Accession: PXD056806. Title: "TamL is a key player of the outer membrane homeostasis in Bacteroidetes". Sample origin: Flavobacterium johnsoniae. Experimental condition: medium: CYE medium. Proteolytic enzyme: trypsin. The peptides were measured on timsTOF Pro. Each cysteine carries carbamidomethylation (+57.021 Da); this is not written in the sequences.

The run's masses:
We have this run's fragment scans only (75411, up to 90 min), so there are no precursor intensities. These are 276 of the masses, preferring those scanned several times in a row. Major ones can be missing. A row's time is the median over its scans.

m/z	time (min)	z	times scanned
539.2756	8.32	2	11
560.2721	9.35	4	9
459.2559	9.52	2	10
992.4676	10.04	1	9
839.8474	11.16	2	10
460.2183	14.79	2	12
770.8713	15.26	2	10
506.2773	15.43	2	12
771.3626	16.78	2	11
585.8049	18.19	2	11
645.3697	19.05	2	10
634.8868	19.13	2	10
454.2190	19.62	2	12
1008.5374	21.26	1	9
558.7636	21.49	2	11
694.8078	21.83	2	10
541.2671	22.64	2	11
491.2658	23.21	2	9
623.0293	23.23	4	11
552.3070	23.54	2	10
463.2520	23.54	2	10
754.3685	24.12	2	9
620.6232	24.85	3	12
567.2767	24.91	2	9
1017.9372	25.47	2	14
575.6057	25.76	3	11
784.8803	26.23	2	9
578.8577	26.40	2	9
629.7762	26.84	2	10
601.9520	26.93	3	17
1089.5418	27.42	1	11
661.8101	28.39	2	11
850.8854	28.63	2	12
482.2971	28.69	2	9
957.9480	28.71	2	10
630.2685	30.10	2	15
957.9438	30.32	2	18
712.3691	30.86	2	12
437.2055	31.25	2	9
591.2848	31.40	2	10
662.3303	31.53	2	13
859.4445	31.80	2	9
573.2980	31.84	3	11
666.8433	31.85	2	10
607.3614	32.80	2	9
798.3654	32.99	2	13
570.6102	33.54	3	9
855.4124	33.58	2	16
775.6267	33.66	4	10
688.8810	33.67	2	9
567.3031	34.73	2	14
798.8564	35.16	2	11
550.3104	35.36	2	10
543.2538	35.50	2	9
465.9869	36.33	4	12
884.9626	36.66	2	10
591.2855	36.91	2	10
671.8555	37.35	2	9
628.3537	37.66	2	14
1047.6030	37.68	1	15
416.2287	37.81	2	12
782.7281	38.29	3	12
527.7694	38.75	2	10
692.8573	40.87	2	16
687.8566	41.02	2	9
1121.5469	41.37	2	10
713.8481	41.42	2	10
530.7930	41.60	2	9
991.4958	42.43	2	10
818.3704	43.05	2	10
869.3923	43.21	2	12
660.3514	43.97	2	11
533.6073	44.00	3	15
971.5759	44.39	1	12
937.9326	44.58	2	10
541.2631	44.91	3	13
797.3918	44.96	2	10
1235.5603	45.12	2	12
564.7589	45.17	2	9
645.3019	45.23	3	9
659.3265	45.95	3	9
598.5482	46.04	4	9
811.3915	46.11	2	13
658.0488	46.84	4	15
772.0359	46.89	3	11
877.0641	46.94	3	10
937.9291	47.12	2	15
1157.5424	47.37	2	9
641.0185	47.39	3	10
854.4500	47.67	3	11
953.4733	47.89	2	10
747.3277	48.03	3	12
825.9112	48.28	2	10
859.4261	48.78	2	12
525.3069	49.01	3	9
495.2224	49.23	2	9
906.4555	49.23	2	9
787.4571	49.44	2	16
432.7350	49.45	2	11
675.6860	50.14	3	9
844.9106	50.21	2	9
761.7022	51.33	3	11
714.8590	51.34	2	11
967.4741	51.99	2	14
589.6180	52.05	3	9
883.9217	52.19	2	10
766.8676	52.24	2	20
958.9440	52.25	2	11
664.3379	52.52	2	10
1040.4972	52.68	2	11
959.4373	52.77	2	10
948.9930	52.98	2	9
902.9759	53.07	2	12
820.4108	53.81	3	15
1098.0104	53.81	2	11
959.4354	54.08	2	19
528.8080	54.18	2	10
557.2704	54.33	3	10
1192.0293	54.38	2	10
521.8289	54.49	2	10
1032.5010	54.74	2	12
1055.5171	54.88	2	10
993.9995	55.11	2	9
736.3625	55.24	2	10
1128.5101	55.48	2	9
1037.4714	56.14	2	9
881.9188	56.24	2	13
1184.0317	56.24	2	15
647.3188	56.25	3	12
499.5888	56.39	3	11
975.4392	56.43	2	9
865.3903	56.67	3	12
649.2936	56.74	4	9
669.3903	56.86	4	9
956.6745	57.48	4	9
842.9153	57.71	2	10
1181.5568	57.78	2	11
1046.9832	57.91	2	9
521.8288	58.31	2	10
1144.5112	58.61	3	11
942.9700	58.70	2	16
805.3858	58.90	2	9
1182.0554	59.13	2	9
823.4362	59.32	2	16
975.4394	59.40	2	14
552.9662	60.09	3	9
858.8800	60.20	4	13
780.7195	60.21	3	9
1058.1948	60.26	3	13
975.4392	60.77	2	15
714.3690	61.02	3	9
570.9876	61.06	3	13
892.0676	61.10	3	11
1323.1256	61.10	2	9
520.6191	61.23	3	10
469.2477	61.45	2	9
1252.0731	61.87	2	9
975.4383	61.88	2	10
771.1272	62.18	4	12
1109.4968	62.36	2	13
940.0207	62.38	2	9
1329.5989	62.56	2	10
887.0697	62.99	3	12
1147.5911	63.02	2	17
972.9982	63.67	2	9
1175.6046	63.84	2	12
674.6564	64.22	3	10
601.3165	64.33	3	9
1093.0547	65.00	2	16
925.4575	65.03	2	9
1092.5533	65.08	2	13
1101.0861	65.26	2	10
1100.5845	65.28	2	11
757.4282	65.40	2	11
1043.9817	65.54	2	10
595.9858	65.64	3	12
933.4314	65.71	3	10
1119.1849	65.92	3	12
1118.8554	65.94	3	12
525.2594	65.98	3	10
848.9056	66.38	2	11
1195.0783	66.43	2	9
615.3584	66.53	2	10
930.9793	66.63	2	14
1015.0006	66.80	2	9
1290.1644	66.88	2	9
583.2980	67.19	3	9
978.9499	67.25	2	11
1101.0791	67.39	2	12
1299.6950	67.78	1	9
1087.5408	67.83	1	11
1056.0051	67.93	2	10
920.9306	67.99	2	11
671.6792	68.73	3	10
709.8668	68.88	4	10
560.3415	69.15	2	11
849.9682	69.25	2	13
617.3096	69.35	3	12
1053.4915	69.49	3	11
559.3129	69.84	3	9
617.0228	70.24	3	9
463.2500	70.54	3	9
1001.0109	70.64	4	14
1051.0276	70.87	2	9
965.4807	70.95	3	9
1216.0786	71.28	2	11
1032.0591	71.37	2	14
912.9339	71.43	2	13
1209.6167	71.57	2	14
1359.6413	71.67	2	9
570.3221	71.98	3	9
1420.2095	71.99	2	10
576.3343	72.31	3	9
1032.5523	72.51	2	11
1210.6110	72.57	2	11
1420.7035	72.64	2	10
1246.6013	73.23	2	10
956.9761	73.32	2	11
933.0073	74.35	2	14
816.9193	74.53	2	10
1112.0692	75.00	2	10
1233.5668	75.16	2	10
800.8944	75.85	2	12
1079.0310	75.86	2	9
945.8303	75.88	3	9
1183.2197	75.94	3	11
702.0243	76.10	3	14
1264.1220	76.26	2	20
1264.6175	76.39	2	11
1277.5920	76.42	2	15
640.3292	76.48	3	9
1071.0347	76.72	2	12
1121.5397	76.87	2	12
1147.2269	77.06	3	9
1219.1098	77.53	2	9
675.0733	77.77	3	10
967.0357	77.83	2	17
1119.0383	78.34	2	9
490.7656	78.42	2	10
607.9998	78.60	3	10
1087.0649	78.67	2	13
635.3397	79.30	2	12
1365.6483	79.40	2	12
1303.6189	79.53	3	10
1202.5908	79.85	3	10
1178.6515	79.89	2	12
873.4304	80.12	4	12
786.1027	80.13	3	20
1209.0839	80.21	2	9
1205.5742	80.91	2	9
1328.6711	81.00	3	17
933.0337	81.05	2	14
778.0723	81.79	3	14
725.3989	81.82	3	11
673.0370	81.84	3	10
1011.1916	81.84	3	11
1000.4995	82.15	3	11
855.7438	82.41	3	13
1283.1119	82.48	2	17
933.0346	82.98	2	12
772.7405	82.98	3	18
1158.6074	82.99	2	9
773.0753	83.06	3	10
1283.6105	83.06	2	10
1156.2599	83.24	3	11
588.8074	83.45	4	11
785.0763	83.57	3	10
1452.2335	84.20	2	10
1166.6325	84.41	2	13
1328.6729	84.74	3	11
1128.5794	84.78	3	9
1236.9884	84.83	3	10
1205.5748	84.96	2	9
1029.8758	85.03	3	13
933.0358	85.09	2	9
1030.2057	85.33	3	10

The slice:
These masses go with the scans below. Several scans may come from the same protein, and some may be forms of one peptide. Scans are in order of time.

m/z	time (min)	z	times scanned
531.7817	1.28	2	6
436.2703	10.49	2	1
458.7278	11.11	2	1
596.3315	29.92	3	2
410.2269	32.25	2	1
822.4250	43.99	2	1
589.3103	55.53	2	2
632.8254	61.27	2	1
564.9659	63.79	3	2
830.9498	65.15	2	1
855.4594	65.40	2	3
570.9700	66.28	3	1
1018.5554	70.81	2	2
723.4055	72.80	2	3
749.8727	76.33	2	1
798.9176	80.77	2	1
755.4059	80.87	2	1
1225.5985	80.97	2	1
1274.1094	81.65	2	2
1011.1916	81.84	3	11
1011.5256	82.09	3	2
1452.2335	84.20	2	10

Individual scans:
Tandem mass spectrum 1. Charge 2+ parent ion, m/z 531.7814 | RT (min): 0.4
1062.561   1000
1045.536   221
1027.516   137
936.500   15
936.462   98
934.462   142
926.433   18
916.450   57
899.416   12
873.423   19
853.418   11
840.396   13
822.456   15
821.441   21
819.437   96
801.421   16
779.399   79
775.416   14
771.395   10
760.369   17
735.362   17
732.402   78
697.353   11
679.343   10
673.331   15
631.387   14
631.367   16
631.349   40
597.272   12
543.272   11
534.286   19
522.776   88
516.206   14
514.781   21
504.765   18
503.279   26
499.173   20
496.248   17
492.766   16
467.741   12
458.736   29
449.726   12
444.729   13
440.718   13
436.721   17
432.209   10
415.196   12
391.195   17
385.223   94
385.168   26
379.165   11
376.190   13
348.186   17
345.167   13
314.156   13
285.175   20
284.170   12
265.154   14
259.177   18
Suggested sequence: KDSTVFTHK [confident]
Annotation: y2 (284.170), y3 (385.223), b4 (432.209), b8-H2O(2+) (449.726), b8(2+) (458.736), y8(2+) (467.741), prec-H2O(2+) (522.776), y5 (631.349), y6 (732.402), b7 (779.399), y7-H2O (801.421), y7 (819.437), b8-NH3 (899.416), b8 (916.450), y8 (934.462), prec (1062.561)

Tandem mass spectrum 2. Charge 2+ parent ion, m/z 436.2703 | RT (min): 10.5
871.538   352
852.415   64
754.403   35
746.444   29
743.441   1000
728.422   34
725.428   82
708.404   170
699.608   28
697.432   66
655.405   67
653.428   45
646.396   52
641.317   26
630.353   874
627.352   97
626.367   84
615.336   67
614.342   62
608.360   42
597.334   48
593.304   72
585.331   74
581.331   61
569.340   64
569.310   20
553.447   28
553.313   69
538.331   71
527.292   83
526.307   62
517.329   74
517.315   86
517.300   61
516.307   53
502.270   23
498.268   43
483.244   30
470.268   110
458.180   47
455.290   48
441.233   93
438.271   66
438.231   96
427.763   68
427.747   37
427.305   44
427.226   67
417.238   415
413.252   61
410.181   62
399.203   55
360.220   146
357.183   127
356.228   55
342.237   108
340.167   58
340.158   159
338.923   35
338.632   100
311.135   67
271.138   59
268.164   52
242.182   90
Suggested sequence: KLNVGGGVK [confident]
Annotation: b2 (242.182), NVG internal (271.138), b3 (356.228), y4 (360.220), y5 (417.238), prec-NH3(2+) (427.763), b4-NH3 (438.271), b4 (455.290), y6 (516.307), b6 (569.340), b7-H2O (608.360), b7 (626.367), y7 (630.353), a8 (697.432), b8-NH3 (708.404), b8 (725.428), y8 (743.441)

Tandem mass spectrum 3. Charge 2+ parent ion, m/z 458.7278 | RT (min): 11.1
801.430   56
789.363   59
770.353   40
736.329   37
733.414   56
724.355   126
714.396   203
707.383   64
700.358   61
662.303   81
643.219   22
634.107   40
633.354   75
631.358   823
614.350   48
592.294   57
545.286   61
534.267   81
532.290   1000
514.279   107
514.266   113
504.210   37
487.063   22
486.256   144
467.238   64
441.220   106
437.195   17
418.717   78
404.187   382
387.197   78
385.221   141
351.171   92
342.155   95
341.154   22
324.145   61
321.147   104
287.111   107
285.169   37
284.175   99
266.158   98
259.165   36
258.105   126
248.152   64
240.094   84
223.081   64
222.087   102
Compared with scan 1, this peptide measures about 146.11 Da lighter. The peaks in common include scan 1's y2, y3 and y5. Moved by the same mass: scan 1's b8 to 770.353 (b7 here).
Suggested sequence: DST[Dehydrated]VFTHK [fairly confident]
Annotation: y2 (284.175), y3 (385.221), y4-H2O (514.279), y4 (532.290), y5 (631.358), y6 (714.396), b7 (770.353), y7 (801.430)

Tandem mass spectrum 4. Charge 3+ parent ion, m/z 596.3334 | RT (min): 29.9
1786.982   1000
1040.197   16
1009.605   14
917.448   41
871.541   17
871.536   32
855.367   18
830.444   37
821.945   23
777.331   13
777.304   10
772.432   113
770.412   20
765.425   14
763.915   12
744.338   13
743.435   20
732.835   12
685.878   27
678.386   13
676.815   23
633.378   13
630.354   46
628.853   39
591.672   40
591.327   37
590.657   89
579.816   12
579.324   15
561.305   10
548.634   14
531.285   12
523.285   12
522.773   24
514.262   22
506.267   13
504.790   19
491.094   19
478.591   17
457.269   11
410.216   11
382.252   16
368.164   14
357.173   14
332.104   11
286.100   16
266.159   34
Suggested sequence: KDSTVFTHKLNVGGGVK [fairly confident]
Annotation: b9-NH3(2+) (514.262), b9(2+) (522.773), b5 (531.285), b10(2+) (579.324), prec-NH3(3+) (590.657), y12(2+) (628.853), y7 (630.354), y13(2+) (678.386), b12(2+) (685.878), y8 (743.435), y15-NH3(2+) (763.915), y15(2+) (772.432), y9 (871.536), prec (1786.982)

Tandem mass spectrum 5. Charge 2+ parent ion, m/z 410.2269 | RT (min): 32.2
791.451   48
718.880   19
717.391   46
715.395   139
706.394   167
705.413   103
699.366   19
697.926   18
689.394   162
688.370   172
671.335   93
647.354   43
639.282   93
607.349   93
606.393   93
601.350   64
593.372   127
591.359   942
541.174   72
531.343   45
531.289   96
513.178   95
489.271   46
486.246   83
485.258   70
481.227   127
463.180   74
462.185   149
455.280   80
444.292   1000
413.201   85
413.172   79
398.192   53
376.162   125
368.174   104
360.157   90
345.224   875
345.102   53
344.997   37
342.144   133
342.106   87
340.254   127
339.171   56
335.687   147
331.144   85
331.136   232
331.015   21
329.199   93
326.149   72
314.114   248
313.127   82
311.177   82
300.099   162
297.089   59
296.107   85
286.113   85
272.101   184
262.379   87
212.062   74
Suggested sequence: NNFVGLR [fairly confident]
Annotation: y3 (345.224), b3 (376.162), y4 (444.292), y5 (591.359), y6-NH3 (688.370), y6 (705.413)

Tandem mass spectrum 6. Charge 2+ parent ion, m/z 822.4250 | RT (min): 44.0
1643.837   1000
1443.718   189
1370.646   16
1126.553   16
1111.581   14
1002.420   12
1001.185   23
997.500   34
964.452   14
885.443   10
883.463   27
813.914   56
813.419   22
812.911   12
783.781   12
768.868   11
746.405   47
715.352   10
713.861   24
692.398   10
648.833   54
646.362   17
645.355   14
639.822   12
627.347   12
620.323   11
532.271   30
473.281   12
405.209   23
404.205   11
Suggested sequence: TVFGLENHTIQEGAK [confident]
Annotation: b4 (405.209), y5 (532.271), y11(2+) (620.323), y6-H2O (627.347), y12-H2O(2+) (639.822), y6 (645.355), y12(2+) (648.833), b13(2+) (713.861), y7 (746.405), prec-H2O(2+) (813.419), prec-NH3(2+) (813.914), y8 (883.463), y9 (997.500), y10 (1126.553), y13 (1443.718), prec (1643.837)

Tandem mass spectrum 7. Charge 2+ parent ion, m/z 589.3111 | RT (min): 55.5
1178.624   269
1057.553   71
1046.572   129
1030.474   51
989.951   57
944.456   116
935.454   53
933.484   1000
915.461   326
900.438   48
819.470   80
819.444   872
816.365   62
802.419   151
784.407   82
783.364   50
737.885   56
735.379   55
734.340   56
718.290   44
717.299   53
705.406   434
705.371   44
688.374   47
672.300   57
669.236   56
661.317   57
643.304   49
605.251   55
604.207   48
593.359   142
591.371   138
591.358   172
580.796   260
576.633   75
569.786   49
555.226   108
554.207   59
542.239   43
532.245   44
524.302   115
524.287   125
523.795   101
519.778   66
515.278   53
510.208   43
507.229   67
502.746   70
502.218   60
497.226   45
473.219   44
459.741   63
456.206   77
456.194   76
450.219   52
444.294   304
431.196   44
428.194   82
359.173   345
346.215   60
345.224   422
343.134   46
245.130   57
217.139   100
Relative to scan 5, this peptide measures about 358.17 Da heavier. Shared peaks include scan 5's y3, y4, y5 and y6. Shifted by that mass: scan 5's b3 to 734.340 (b6 here).
Suggested sequence: MLNNNFVGLR [confident]
Annotation: a2 (217.139), b2 (245.130), NNN internal (343.134), y3 (345.224), b3 (359.173), y4 (444.294), b4-NH3 (456.194), b4 (473.219), y9-NH3(2+) (515.278), y9(2+) (523.795), prec-NH3(2+) (580.796), y5 (591.358), y6-NH3 (688.374), y6 (705.406), b6-NH3 (717.299), b6 (734.340), y7-NH3 (802.419), b7-NH3 (816.365), y7 (819.444), y8 (933.484), y9 (1046.572)

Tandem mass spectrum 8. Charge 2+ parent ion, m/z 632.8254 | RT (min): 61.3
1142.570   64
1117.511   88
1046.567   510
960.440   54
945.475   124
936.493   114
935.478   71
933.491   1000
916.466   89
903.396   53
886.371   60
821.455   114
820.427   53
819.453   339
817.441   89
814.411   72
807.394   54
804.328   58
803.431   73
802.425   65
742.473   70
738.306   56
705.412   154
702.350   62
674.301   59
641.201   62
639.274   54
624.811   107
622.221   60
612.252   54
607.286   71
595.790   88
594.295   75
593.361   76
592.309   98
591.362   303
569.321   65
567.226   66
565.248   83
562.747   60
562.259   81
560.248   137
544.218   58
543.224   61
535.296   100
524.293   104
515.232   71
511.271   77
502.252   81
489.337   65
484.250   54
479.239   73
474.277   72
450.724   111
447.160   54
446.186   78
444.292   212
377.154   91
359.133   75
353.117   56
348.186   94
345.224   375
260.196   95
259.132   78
Against scan 7, the neutral mass is about 87.03 Da heavier. The peaks in common include scan 7's y3, y4, y5, y6, y7, y8 and y9. Moved by the same mass: scan 7's b4 to 560.248 (b5 here).
Suggested sequence: SMLNNNFVGLR [confident]
Annotation: y3 (345.224), y4 (444.292), b5-NH3 (543.224), b5 (560.248), y5 (591.362), b6 (674.301), y6 (705.412), y7-NH3 (802.425), b7-NH3 (804.328), y7 (819.453), b8-NH3 (903.396), y8-NH3 (916.466), y8 (933.491), b9-NH3 (960.440), y9 (1046.567)

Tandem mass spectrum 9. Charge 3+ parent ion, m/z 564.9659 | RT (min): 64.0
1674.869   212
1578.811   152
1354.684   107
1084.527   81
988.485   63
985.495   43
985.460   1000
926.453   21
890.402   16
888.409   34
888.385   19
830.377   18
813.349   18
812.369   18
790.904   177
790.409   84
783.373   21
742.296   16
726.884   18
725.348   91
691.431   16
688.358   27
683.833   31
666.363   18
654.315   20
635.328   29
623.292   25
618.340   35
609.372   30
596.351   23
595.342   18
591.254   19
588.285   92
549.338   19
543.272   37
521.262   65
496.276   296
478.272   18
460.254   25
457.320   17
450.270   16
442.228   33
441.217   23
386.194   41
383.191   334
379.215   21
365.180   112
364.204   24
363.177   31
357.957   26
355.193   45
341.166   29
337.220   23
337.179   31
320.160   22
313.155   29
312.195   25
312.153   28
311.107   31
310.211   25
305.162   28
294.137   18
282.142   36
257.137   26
Suggested sequence: IQ[Ammonia-loss]ISALVPYHFHER [leaning]
Annotation: a3 (310.211), Q[Ammonia-loss]IS internal (312.153), y5(2+) (363.177), Q[Ammonia-loss]ISA internal (383.191), y3 (441.217), b5-H2O (478.272), b5 (496.276), y4 (588.285), y5 (725.348), y13(2+) (790.409), y6 (888.409), y7 (985.460), y8 (1084.527)

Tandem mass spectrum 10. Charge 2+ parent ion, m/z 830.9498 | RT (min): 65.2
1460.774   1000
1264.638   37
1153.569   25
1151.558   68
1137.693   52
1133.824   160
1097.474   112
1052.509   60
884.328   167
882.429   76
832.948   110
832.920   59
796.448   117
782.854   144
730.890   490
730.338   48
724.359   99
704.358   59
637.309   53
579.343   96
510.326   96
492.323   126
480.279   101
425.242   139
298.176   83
Suggested sequence: SLPVIDNQSQVSFVK [fairly confident]
Annotation: b3 (298.176), y4 (480.279), b5-H2O (492.323), b5 (510.326), y5 (579.343), y13(2+) (730.890), y10 (1151.558), y11 (1264.638), y13 (1460.774)

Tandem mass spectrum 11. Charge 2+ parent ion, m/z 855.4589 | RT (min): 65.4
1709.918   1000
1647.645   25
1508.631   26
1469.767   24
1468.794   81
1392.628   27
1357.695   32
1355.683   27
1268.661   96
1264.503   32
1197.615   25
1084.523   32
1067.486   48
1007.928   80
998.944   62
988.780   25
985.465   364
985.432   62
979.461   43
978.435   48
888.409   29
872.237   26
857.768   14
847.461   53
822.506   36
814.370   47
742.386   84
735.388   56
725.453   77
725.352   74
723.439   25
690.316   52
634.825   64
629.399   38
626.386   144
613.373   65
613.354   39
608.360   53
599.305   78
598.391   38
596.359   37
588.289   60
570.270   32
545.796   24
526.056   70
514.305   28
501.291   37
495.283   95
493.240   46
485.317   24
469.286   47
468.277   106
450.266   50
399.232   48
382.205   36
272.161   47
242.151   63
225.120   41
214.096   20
Suggested sequence: IQISALVPYHFHER [confident]
Annotation: b2-NH3 (225.120), b2 (242.151), ISA internal (272.161), y7(2+) (493.240), b5-H2O (495.283), y4-H2O (570.270), y4 (588.289), a6 (598.391), y9(2+) (599.305), b6 (626.386), y10(2+) (634.825), y5 (725.352), b7 (725.453), b8 (822.506), y6 (888.409), y7 (985.465), y8-NH3 (1067.486), y8 (1084.523), y9 (1197.615), y10 (1268.661), y11 (1355.683), y12 (1468.794), prec (1709.918)

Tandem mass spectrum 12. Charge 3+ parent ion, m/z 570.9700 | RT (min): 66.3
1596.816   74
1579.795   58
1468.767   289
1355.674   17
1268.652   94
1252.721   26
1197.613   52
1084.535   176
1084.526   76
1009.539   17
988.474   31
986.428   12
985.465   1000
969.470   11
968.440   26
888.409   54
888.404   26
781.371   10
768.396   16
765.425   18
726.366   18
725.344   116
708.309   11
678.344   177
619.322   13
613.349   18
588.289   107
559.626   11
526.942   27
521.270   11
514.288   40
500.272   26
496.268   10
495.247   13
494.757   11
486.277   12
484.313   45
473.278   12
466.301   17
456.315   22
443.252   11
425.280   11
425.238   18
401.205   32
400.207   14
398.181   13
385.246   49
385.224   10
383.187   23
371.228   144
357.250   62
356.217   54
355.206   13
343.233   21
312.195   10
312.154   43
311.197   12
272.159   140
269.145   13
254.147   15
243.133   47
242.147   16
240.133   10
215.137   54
Against scan 11, this peptide measures about 0.98 Da heavier. Recurring here: scan 11's y5, y6, y7, y8, y9, y10, y11 and y12. Shifted by that mass: that scan's b2 to 243.133.
Suggested sequence: IQ[Deamidated]ISALVPYHFHER [fairly confident]
Annotation: a2 (215.137), b2 (243.133), ISA internal (272.159), b3 (356.217), SALV internal (371.228), ISAL internal (385.246), PYH internal (398.181), Q[Deamidated]ISA internal (401.205), b4-H2O (425.238), b4 (443.252), LVPY internal (473.278), b5 (514.288), y4 (588.289), y11(2+) (678.344), y5 (725.344), y12-NH3(2+) (726.366), y6 (888.409), y7-NH3 (968.440), y7 (985.465), y8 (1084.535), y9 (1197.613), y10 (1268.652), y11 (1355.674), y12 (1468.767), y13-H2O (1579.795)

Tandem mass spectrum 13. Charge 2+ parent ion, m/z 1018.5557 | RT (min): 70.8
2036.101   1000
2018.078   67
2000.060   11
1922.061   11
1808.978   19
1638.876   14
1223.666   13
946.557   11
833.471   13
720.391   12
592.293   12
Suggested sequence: NLGLNTTVNYILKTENTK [fairly confident]
Annotation: y5 (592.293), y6 (720.391), y7 (833.471), y8 (946.557), y10 (1223.666), y14 (1638.876), y16 (1808.978), y17 (1922.061), prec (2036.101)

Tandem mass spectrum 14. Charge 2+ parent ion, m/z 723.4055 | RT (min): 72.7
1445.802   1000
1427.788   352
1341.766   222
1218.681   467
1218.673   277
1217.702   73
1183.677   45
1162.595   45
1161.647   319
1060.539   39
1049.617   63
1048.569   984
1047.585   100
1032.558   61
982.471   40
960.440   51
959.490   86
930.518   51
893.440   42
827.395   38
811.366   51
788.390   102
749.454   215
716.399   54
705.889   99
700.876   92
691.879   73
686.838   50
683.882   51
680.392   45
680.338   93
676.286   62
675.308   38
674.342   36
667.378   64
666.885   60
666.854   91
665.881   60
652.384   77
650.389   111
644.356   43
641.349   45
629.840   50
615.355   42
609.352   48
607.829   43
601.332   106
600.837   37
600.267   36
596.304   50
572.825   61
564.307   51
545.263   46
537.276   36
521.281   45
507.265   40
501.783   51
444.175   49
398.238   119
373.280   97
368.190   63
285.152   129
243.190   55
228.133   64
Suggested sequence: NLGLN[Ammonia-loss]TTVNYILK [leaning]
Annotation: b2 (228.133), b3 (285.152), y3 (373.280), b4 (398.238), y10-NH3(2+) (572.825), b6 (596.304), y11-H2O(2+) (600.837), y11-NH3(2+) (601.332), y5 (650.389), y6 (749.454), b9-NH3 (893.440), y9 (1048.569), y10 (1161.647), y11 (1218.673), prec (1445.802)

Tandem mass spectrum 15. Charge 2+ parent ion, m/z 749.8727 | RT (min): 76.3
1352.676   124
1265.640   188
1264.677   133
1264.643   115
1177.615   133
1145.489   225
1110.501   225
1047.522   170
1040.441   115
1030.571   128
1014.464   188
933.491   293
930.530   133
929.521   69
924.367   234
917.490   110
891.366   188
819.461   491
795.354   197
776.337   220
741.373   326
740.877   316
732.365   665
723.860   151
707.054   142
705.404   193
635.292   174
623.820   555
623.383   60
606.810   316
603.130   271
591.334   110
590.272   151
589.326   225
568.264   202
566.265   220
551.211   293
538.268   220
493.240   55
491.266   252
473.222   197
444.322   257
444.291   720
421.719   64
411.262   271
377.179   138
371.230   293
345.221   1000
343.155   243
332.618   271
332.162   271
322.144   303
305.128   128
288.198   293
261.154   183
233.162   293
Relative to scan 8, this peptide measures about 234.09 Da heavier. Shared peaks include scan 8's y3, y4, y6, y7 and y8.
Suggested sequence: FSSMLNNNFVGLR [confident]
Annotation: y2 (288.198), b3 (322.144), SML internal (332.162), y3 (345.221), y4 (444.291), a5 (538.268), b5 (566.265), y11-H2O(2+) (623.820), y6 (705.404), prec-H2O(2+) (740.877), prec-NH3(2+) (741.373), b7-H2O (776.337), y7 (819.461), b8-NH3 (891.366), y8 (933.491), y10 (1177.615), y11 (1264.643)

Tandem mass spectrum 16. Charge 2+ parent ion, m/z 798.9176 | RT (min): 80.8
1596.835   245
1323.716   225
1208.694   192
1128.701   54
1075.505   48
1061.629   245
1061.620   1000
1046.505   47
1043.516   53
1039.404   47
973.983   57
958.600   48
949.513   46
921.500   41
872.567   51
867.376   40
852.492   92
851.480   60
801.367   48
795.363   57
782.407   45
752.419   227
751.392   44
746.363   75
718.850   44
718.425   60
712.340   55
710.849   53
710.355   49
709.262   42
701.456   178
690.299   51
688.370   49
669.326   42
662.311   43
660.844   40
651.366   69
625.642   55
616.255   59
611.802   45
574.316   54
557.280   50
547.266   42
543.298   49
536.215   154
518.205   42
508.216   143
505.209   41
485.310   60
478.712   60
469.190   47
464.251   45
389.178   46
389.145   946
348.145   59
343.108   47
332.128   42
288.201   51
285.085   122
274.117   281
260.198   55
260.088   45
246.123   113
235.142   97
Suggested sequence: SWDFPLVTEYVIK [confident]
Annotation: a2 (246.123), y2 (260.198), b2 (274.117), b3 (389.145), a4 (508.216), b4-H2O (518.205), b4 (536.215), y5 (651.366), b6 (746.363), y6 (752.419), y7 (851.480), y9 (1061.620), b9 (1075.505), y10 (1208.694), y11 (1323.716), prec (1596.835)

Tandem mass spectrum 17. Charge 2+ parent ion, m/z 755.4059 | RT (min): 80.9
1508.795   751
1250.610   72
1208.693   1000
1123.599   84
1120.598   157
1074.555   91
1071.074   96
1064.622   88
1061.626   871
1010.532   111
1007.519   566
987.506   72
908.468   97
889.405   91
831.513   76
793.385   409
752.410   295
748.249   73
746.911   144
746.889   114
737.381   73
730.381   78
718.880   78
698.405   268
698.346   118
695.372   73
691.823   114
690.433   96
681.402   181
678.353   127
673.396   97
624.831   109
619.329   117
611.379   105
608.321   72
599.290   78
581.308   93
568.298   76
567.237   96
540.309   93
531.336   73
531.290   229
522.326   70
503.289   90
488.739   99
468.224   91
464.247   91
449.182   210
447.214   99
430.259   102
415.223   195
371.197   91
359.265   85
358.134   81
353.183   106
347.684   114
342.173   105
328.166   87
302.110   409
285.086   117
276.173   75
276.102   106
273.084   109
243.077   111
Relative to scan 16, the neutral mass is about 87.02 Da lighter. Shared peaks include scan 16's y6, y9 and y10. Shifted by that mass: that scan's b4 to 449.182 (b3 here).
Suggested sequence: WDFPLVTEYVIK [confident]
Annotation: b2 (302.110), y3 (359.265), b3 (449.182), y4 (522.326), prec-NH3(2+) (746.889), y6 (752.410), y9 (1061.626), y10 (1208.693), b10 (1250.610)

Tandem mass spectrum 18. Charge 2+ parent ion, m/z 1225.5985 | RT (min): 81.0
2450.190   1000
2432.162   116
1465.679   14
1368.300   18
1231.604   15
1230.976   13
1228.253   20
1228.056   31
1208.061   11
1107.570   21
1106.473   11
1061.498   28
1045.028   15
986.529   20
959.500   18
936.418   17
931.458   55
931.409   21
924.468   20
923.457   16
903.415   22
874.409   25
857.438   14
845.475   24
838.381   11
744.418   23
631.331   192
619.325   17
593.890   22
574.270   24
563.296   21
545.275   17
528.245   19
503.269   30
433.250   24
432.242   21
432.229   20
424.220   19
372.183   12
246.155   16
Suggested sequence: GIFANSPWIDENFNTIQAWAR [fairly confident]
Annotation: y2 (246.155), y3 (432.229), b5 (503.269), y5 (631.331), y6 (744.418), y7 (845.475), y8 (959.500), b9 (986.529), prec (2450.190)

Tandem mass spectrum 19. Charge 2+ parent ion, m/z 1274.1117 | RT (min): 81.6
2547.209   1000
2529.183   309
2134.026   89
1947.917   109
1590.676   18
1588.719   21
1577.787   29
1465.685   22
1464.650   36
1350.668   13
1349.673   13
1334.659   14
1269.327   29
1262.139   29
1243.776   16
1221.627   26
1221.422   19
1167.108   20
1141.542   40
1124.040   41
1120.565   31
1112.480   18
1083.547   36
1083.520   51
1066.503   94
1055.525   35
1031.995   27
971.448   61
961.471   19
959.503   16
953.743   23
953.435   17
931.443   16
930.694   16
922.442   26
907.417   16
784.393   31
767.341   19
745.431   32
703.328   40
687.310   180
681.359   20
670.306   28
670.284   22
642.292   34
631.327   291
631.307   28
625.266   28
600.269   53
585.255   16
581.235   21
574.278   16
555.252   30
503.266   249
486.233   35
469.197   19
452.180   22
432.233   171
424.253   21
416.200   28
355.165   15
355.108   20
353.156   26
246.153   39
Compared with scan 18, the neutral mass is about 97.03 Da heavier. The peaks in common include that scan's y2, y3, y5 and y8.
Suggested sequence: D[Dehydrated]GIFANSPWIDENFNTIQAWAR [leaning]
Annotation: y2 (246.153), y3 (432.233), b5 (486.233), y4 (503.266), b6 (600.269), y5 (631.327), b7-NH3 (670.284), b7 (687.310), b8-NH3 (767.341), y15-NH3(2+) (922.442), y8 (959.503), a10 (1055.525), b10-NH3 (1066.503), b10 (1083.520), y11 (1349.673), y11 iso1 (1350.668), y13 (1577.787), b14 (1588.719), y16 (1947.917), prec (2547.209)

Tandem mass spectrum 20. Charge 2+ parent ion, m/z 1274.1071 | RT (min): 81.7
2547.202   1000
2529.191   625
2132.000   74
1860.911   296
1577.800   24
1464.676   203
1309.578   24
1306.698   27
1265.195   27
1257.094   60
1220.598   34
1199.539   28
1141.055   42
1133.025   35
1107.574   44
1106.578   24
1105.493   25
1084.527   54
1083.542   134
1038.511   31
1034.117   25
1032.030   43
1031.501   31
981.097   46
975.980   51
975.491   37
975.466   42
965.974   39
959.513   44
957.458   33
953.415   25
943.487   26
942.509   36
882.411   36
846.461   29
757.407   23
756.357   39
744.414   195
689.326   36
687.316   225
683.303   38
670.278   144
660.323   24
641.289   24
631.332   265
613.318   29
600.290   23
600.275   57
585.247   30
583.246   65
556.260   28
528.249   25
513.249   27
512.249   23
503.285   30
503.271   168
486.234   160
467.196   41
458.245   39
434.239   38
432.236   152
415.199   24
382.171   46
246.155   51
Compared with scan 18, the neutral mass is about 97.02 Da heavier. Recurring here: that scan's y2, y3, y5, y6 and y8. Moved by the same mass: that scan's b5 to 600.275 (b6 here), b9 to 1083.542 (b10 here).
Suggested sequence: D[Dehydrated]GIFANSPWIDENFNTIQAWAR [fairly confident]
Annotation: y2 (246.155), b4 (415.199), y3 (432.236), b5 (486.234), y4 (503.271), PWID internal (512.249), b6-NH3 (583.246), b6 (600.275), y5 (631.332), b7-NH3 (670.278), b7 (687.316), y6 (744.414), b9-NH3 (953.415), y8 (959.513), y16-NH3(2+) (965.974), y17(2+) (1031.501), b10 (1083.542), y9 (1106.578), y10 (1220.598), b12-H2O (1309.578), y12 (1464.676), y13 (1577.800), y15 (1860.911), prec (2547.202)

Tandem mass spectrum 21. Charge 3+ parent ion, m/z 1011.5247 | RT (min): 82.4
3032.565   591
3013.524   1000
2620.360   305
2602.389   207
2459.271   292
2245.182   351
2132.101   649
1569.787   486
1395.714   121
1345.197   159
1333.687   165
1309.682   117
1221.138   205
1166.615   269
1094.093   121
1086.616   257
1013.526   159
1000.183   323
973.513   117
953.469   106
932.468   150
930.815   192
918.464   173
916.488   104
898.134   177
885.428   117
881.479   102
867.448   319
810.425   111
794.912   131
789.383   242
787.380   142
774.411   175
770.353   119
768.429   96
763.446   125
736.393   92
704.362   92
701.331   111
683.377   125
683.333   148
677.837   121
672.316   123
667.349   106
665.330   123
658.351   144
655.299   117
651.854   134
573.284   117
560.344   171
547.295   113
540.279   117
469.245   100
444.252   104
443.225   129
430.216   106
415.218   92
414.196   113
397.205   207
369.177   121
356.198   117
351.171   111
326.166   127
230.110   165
Suggested sequence: no reliable match

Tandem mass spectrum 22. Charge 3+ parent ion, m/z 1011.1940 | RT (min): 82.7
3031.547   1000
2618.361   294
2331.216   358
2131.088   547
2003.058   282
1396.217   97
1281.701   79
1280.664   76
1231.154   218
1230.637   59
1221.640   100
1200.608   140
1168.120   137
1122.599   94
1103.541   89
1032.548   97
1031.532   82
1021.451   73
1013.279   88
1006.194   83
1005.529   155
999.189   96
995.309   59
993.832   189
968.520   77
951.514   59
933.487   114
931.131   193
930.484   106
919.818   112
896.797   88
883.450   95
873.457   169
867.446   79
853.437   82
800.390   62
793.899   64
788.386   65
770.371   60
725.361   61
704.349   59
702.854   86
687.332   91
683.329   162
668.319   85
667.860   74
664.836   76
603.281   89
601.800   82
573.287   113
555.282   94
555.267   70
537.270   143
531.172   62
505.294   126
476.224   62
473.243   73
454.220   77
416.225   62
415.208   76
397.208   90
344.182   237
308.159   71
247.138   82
Suggested sequence: ELTAGTQSIEGLGDITIMGLYTVYETKK [fairly confident]
Annotation: b3 (344.182), b4-H2O (397.208), y4 (505.294), b6-H2O (555.282), b6 (573.287), b7-H2O (683.329), b8-H2O (770.371), b8 (788.386), b9-H2O (883.450), y25(3+) (896.797), y26(3+) (930.484), prec-NH3(3+) (1005.529), y8 (1031.532), y20(2+) (1122.599), b12 (1200.608), y22-NH3(2+) (1221.640), y23(2+) (1280.664), y19 (2131.088), y21 (2331.216), prec (3031.547)

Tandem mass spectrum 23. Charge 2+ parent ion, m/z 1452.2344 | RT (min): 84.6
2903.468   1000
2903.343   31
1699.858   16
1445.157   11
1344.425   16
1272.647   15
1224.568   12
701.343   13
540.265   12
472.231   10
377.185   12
Suggested sequence: ELTAGTQSIEGLGDITIMGLYTVYETK [tentative]
Annotation: b5 (472.231), y4 (540.265), b7 (701.343), b17 (1699.858), prec (2903.468)

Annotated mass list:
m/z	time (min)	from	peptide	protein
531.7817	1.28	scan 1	KDSTVFTHK	Transporter (A0A1M5JLB0)
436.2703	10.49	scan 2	KLNVGGGVK	Transporter (A0A1M5JLB0)
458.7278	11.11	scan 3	DST[Dehydrated]VFTHK	Transporter (A0A1M5JLB0)
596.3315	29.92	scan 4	KDSTVFTHKLNVGGGVK	Transporter (A0A1M5JLB0)
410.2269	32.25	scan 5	NNFVGLR	Transporter (A0A1M5JLB0)
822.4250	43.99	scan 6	TVFGLENHTIQEGAK	Amidohydrolase (A5FH47)
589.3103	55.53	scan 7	MLNNNFVGLR	Transporter (A0A1M5JLB0)
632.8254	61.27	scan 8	SMLNNNFVGLR	Transporter (A0A1M5JLB0)
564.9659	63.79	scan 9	IQ[Ammonia-loss]ISALVPYHFHER (uncertain)	Transporter (A0A1M5JLB0), if the peptide is right
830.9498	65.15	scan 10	SLPVIDNQSQVSFVK	Amidohydrolase (A5FH47)
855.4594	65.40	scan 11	IQISALVPYHFHER	Transporter (A0A1M5JLB0)
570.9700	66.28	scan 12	IQ[Deamidated]ISALVPYHFHER	Transporter (A0A1M5JLB0)
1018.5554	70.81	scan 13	NLGLNTTVNYILKTENTK	Transporter (A0A1M5JLB0)
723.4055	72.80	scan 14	NLGLN[Ammonia-loss]TTVNYILK (uncertain)	Transporter (A0A1M5JLB0), if the peptide is right
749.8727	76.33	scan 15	FSSMLNNNFVGLR	Transporter (A0A1M5JLB0)
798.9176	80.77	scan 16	SWDFPLVTEYVIK	Transporter (A0A1M5JLB0)
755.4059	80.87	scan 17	WDFPLVTEYVIK	Transporter (A0A1M5JLB0)
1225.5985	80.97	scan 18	GIFANSPWIDENFNTIQAWAR	Transporter (A0A1M5JLB0)
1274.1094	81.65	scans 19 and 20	D[Dehydrated]GIFANSPWIDENFNTIQAWAR	Transporter (A0A1M5JLB0)
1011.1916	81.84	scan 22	ELTAGTQSIEGLGDITIMGLYTVYETKK	Transporter (A0A1M5JLB0)
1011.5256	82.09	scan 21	unknown	-
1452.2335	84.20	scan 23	ELTAGTQSIEGLGDITIMGLYTVYETK (uncertain)	Transporter (A0A1M5JLB0), if the peptide is right

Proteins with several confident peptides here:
- Scans 1, 2, 3, 4, 5, 7, 8, 11, 12, 13, 15, 16, 17, 18, 20 and 22: 15 peptides of Transporter (SAMN05444388_102590, A0A1M5JLB0). These scans cover residues 55-67, 77-98, 105-162, 187-199 and 202-219 of its 319 residues. Scans 9, 14, 19 and 23 may belong here too.
- Scans 6 and 10: 2 peptides of Amidohydrolase (Fjoh_2449, A5FH47). These scans cover residues 96-110 and 353-367 of its 416 residues.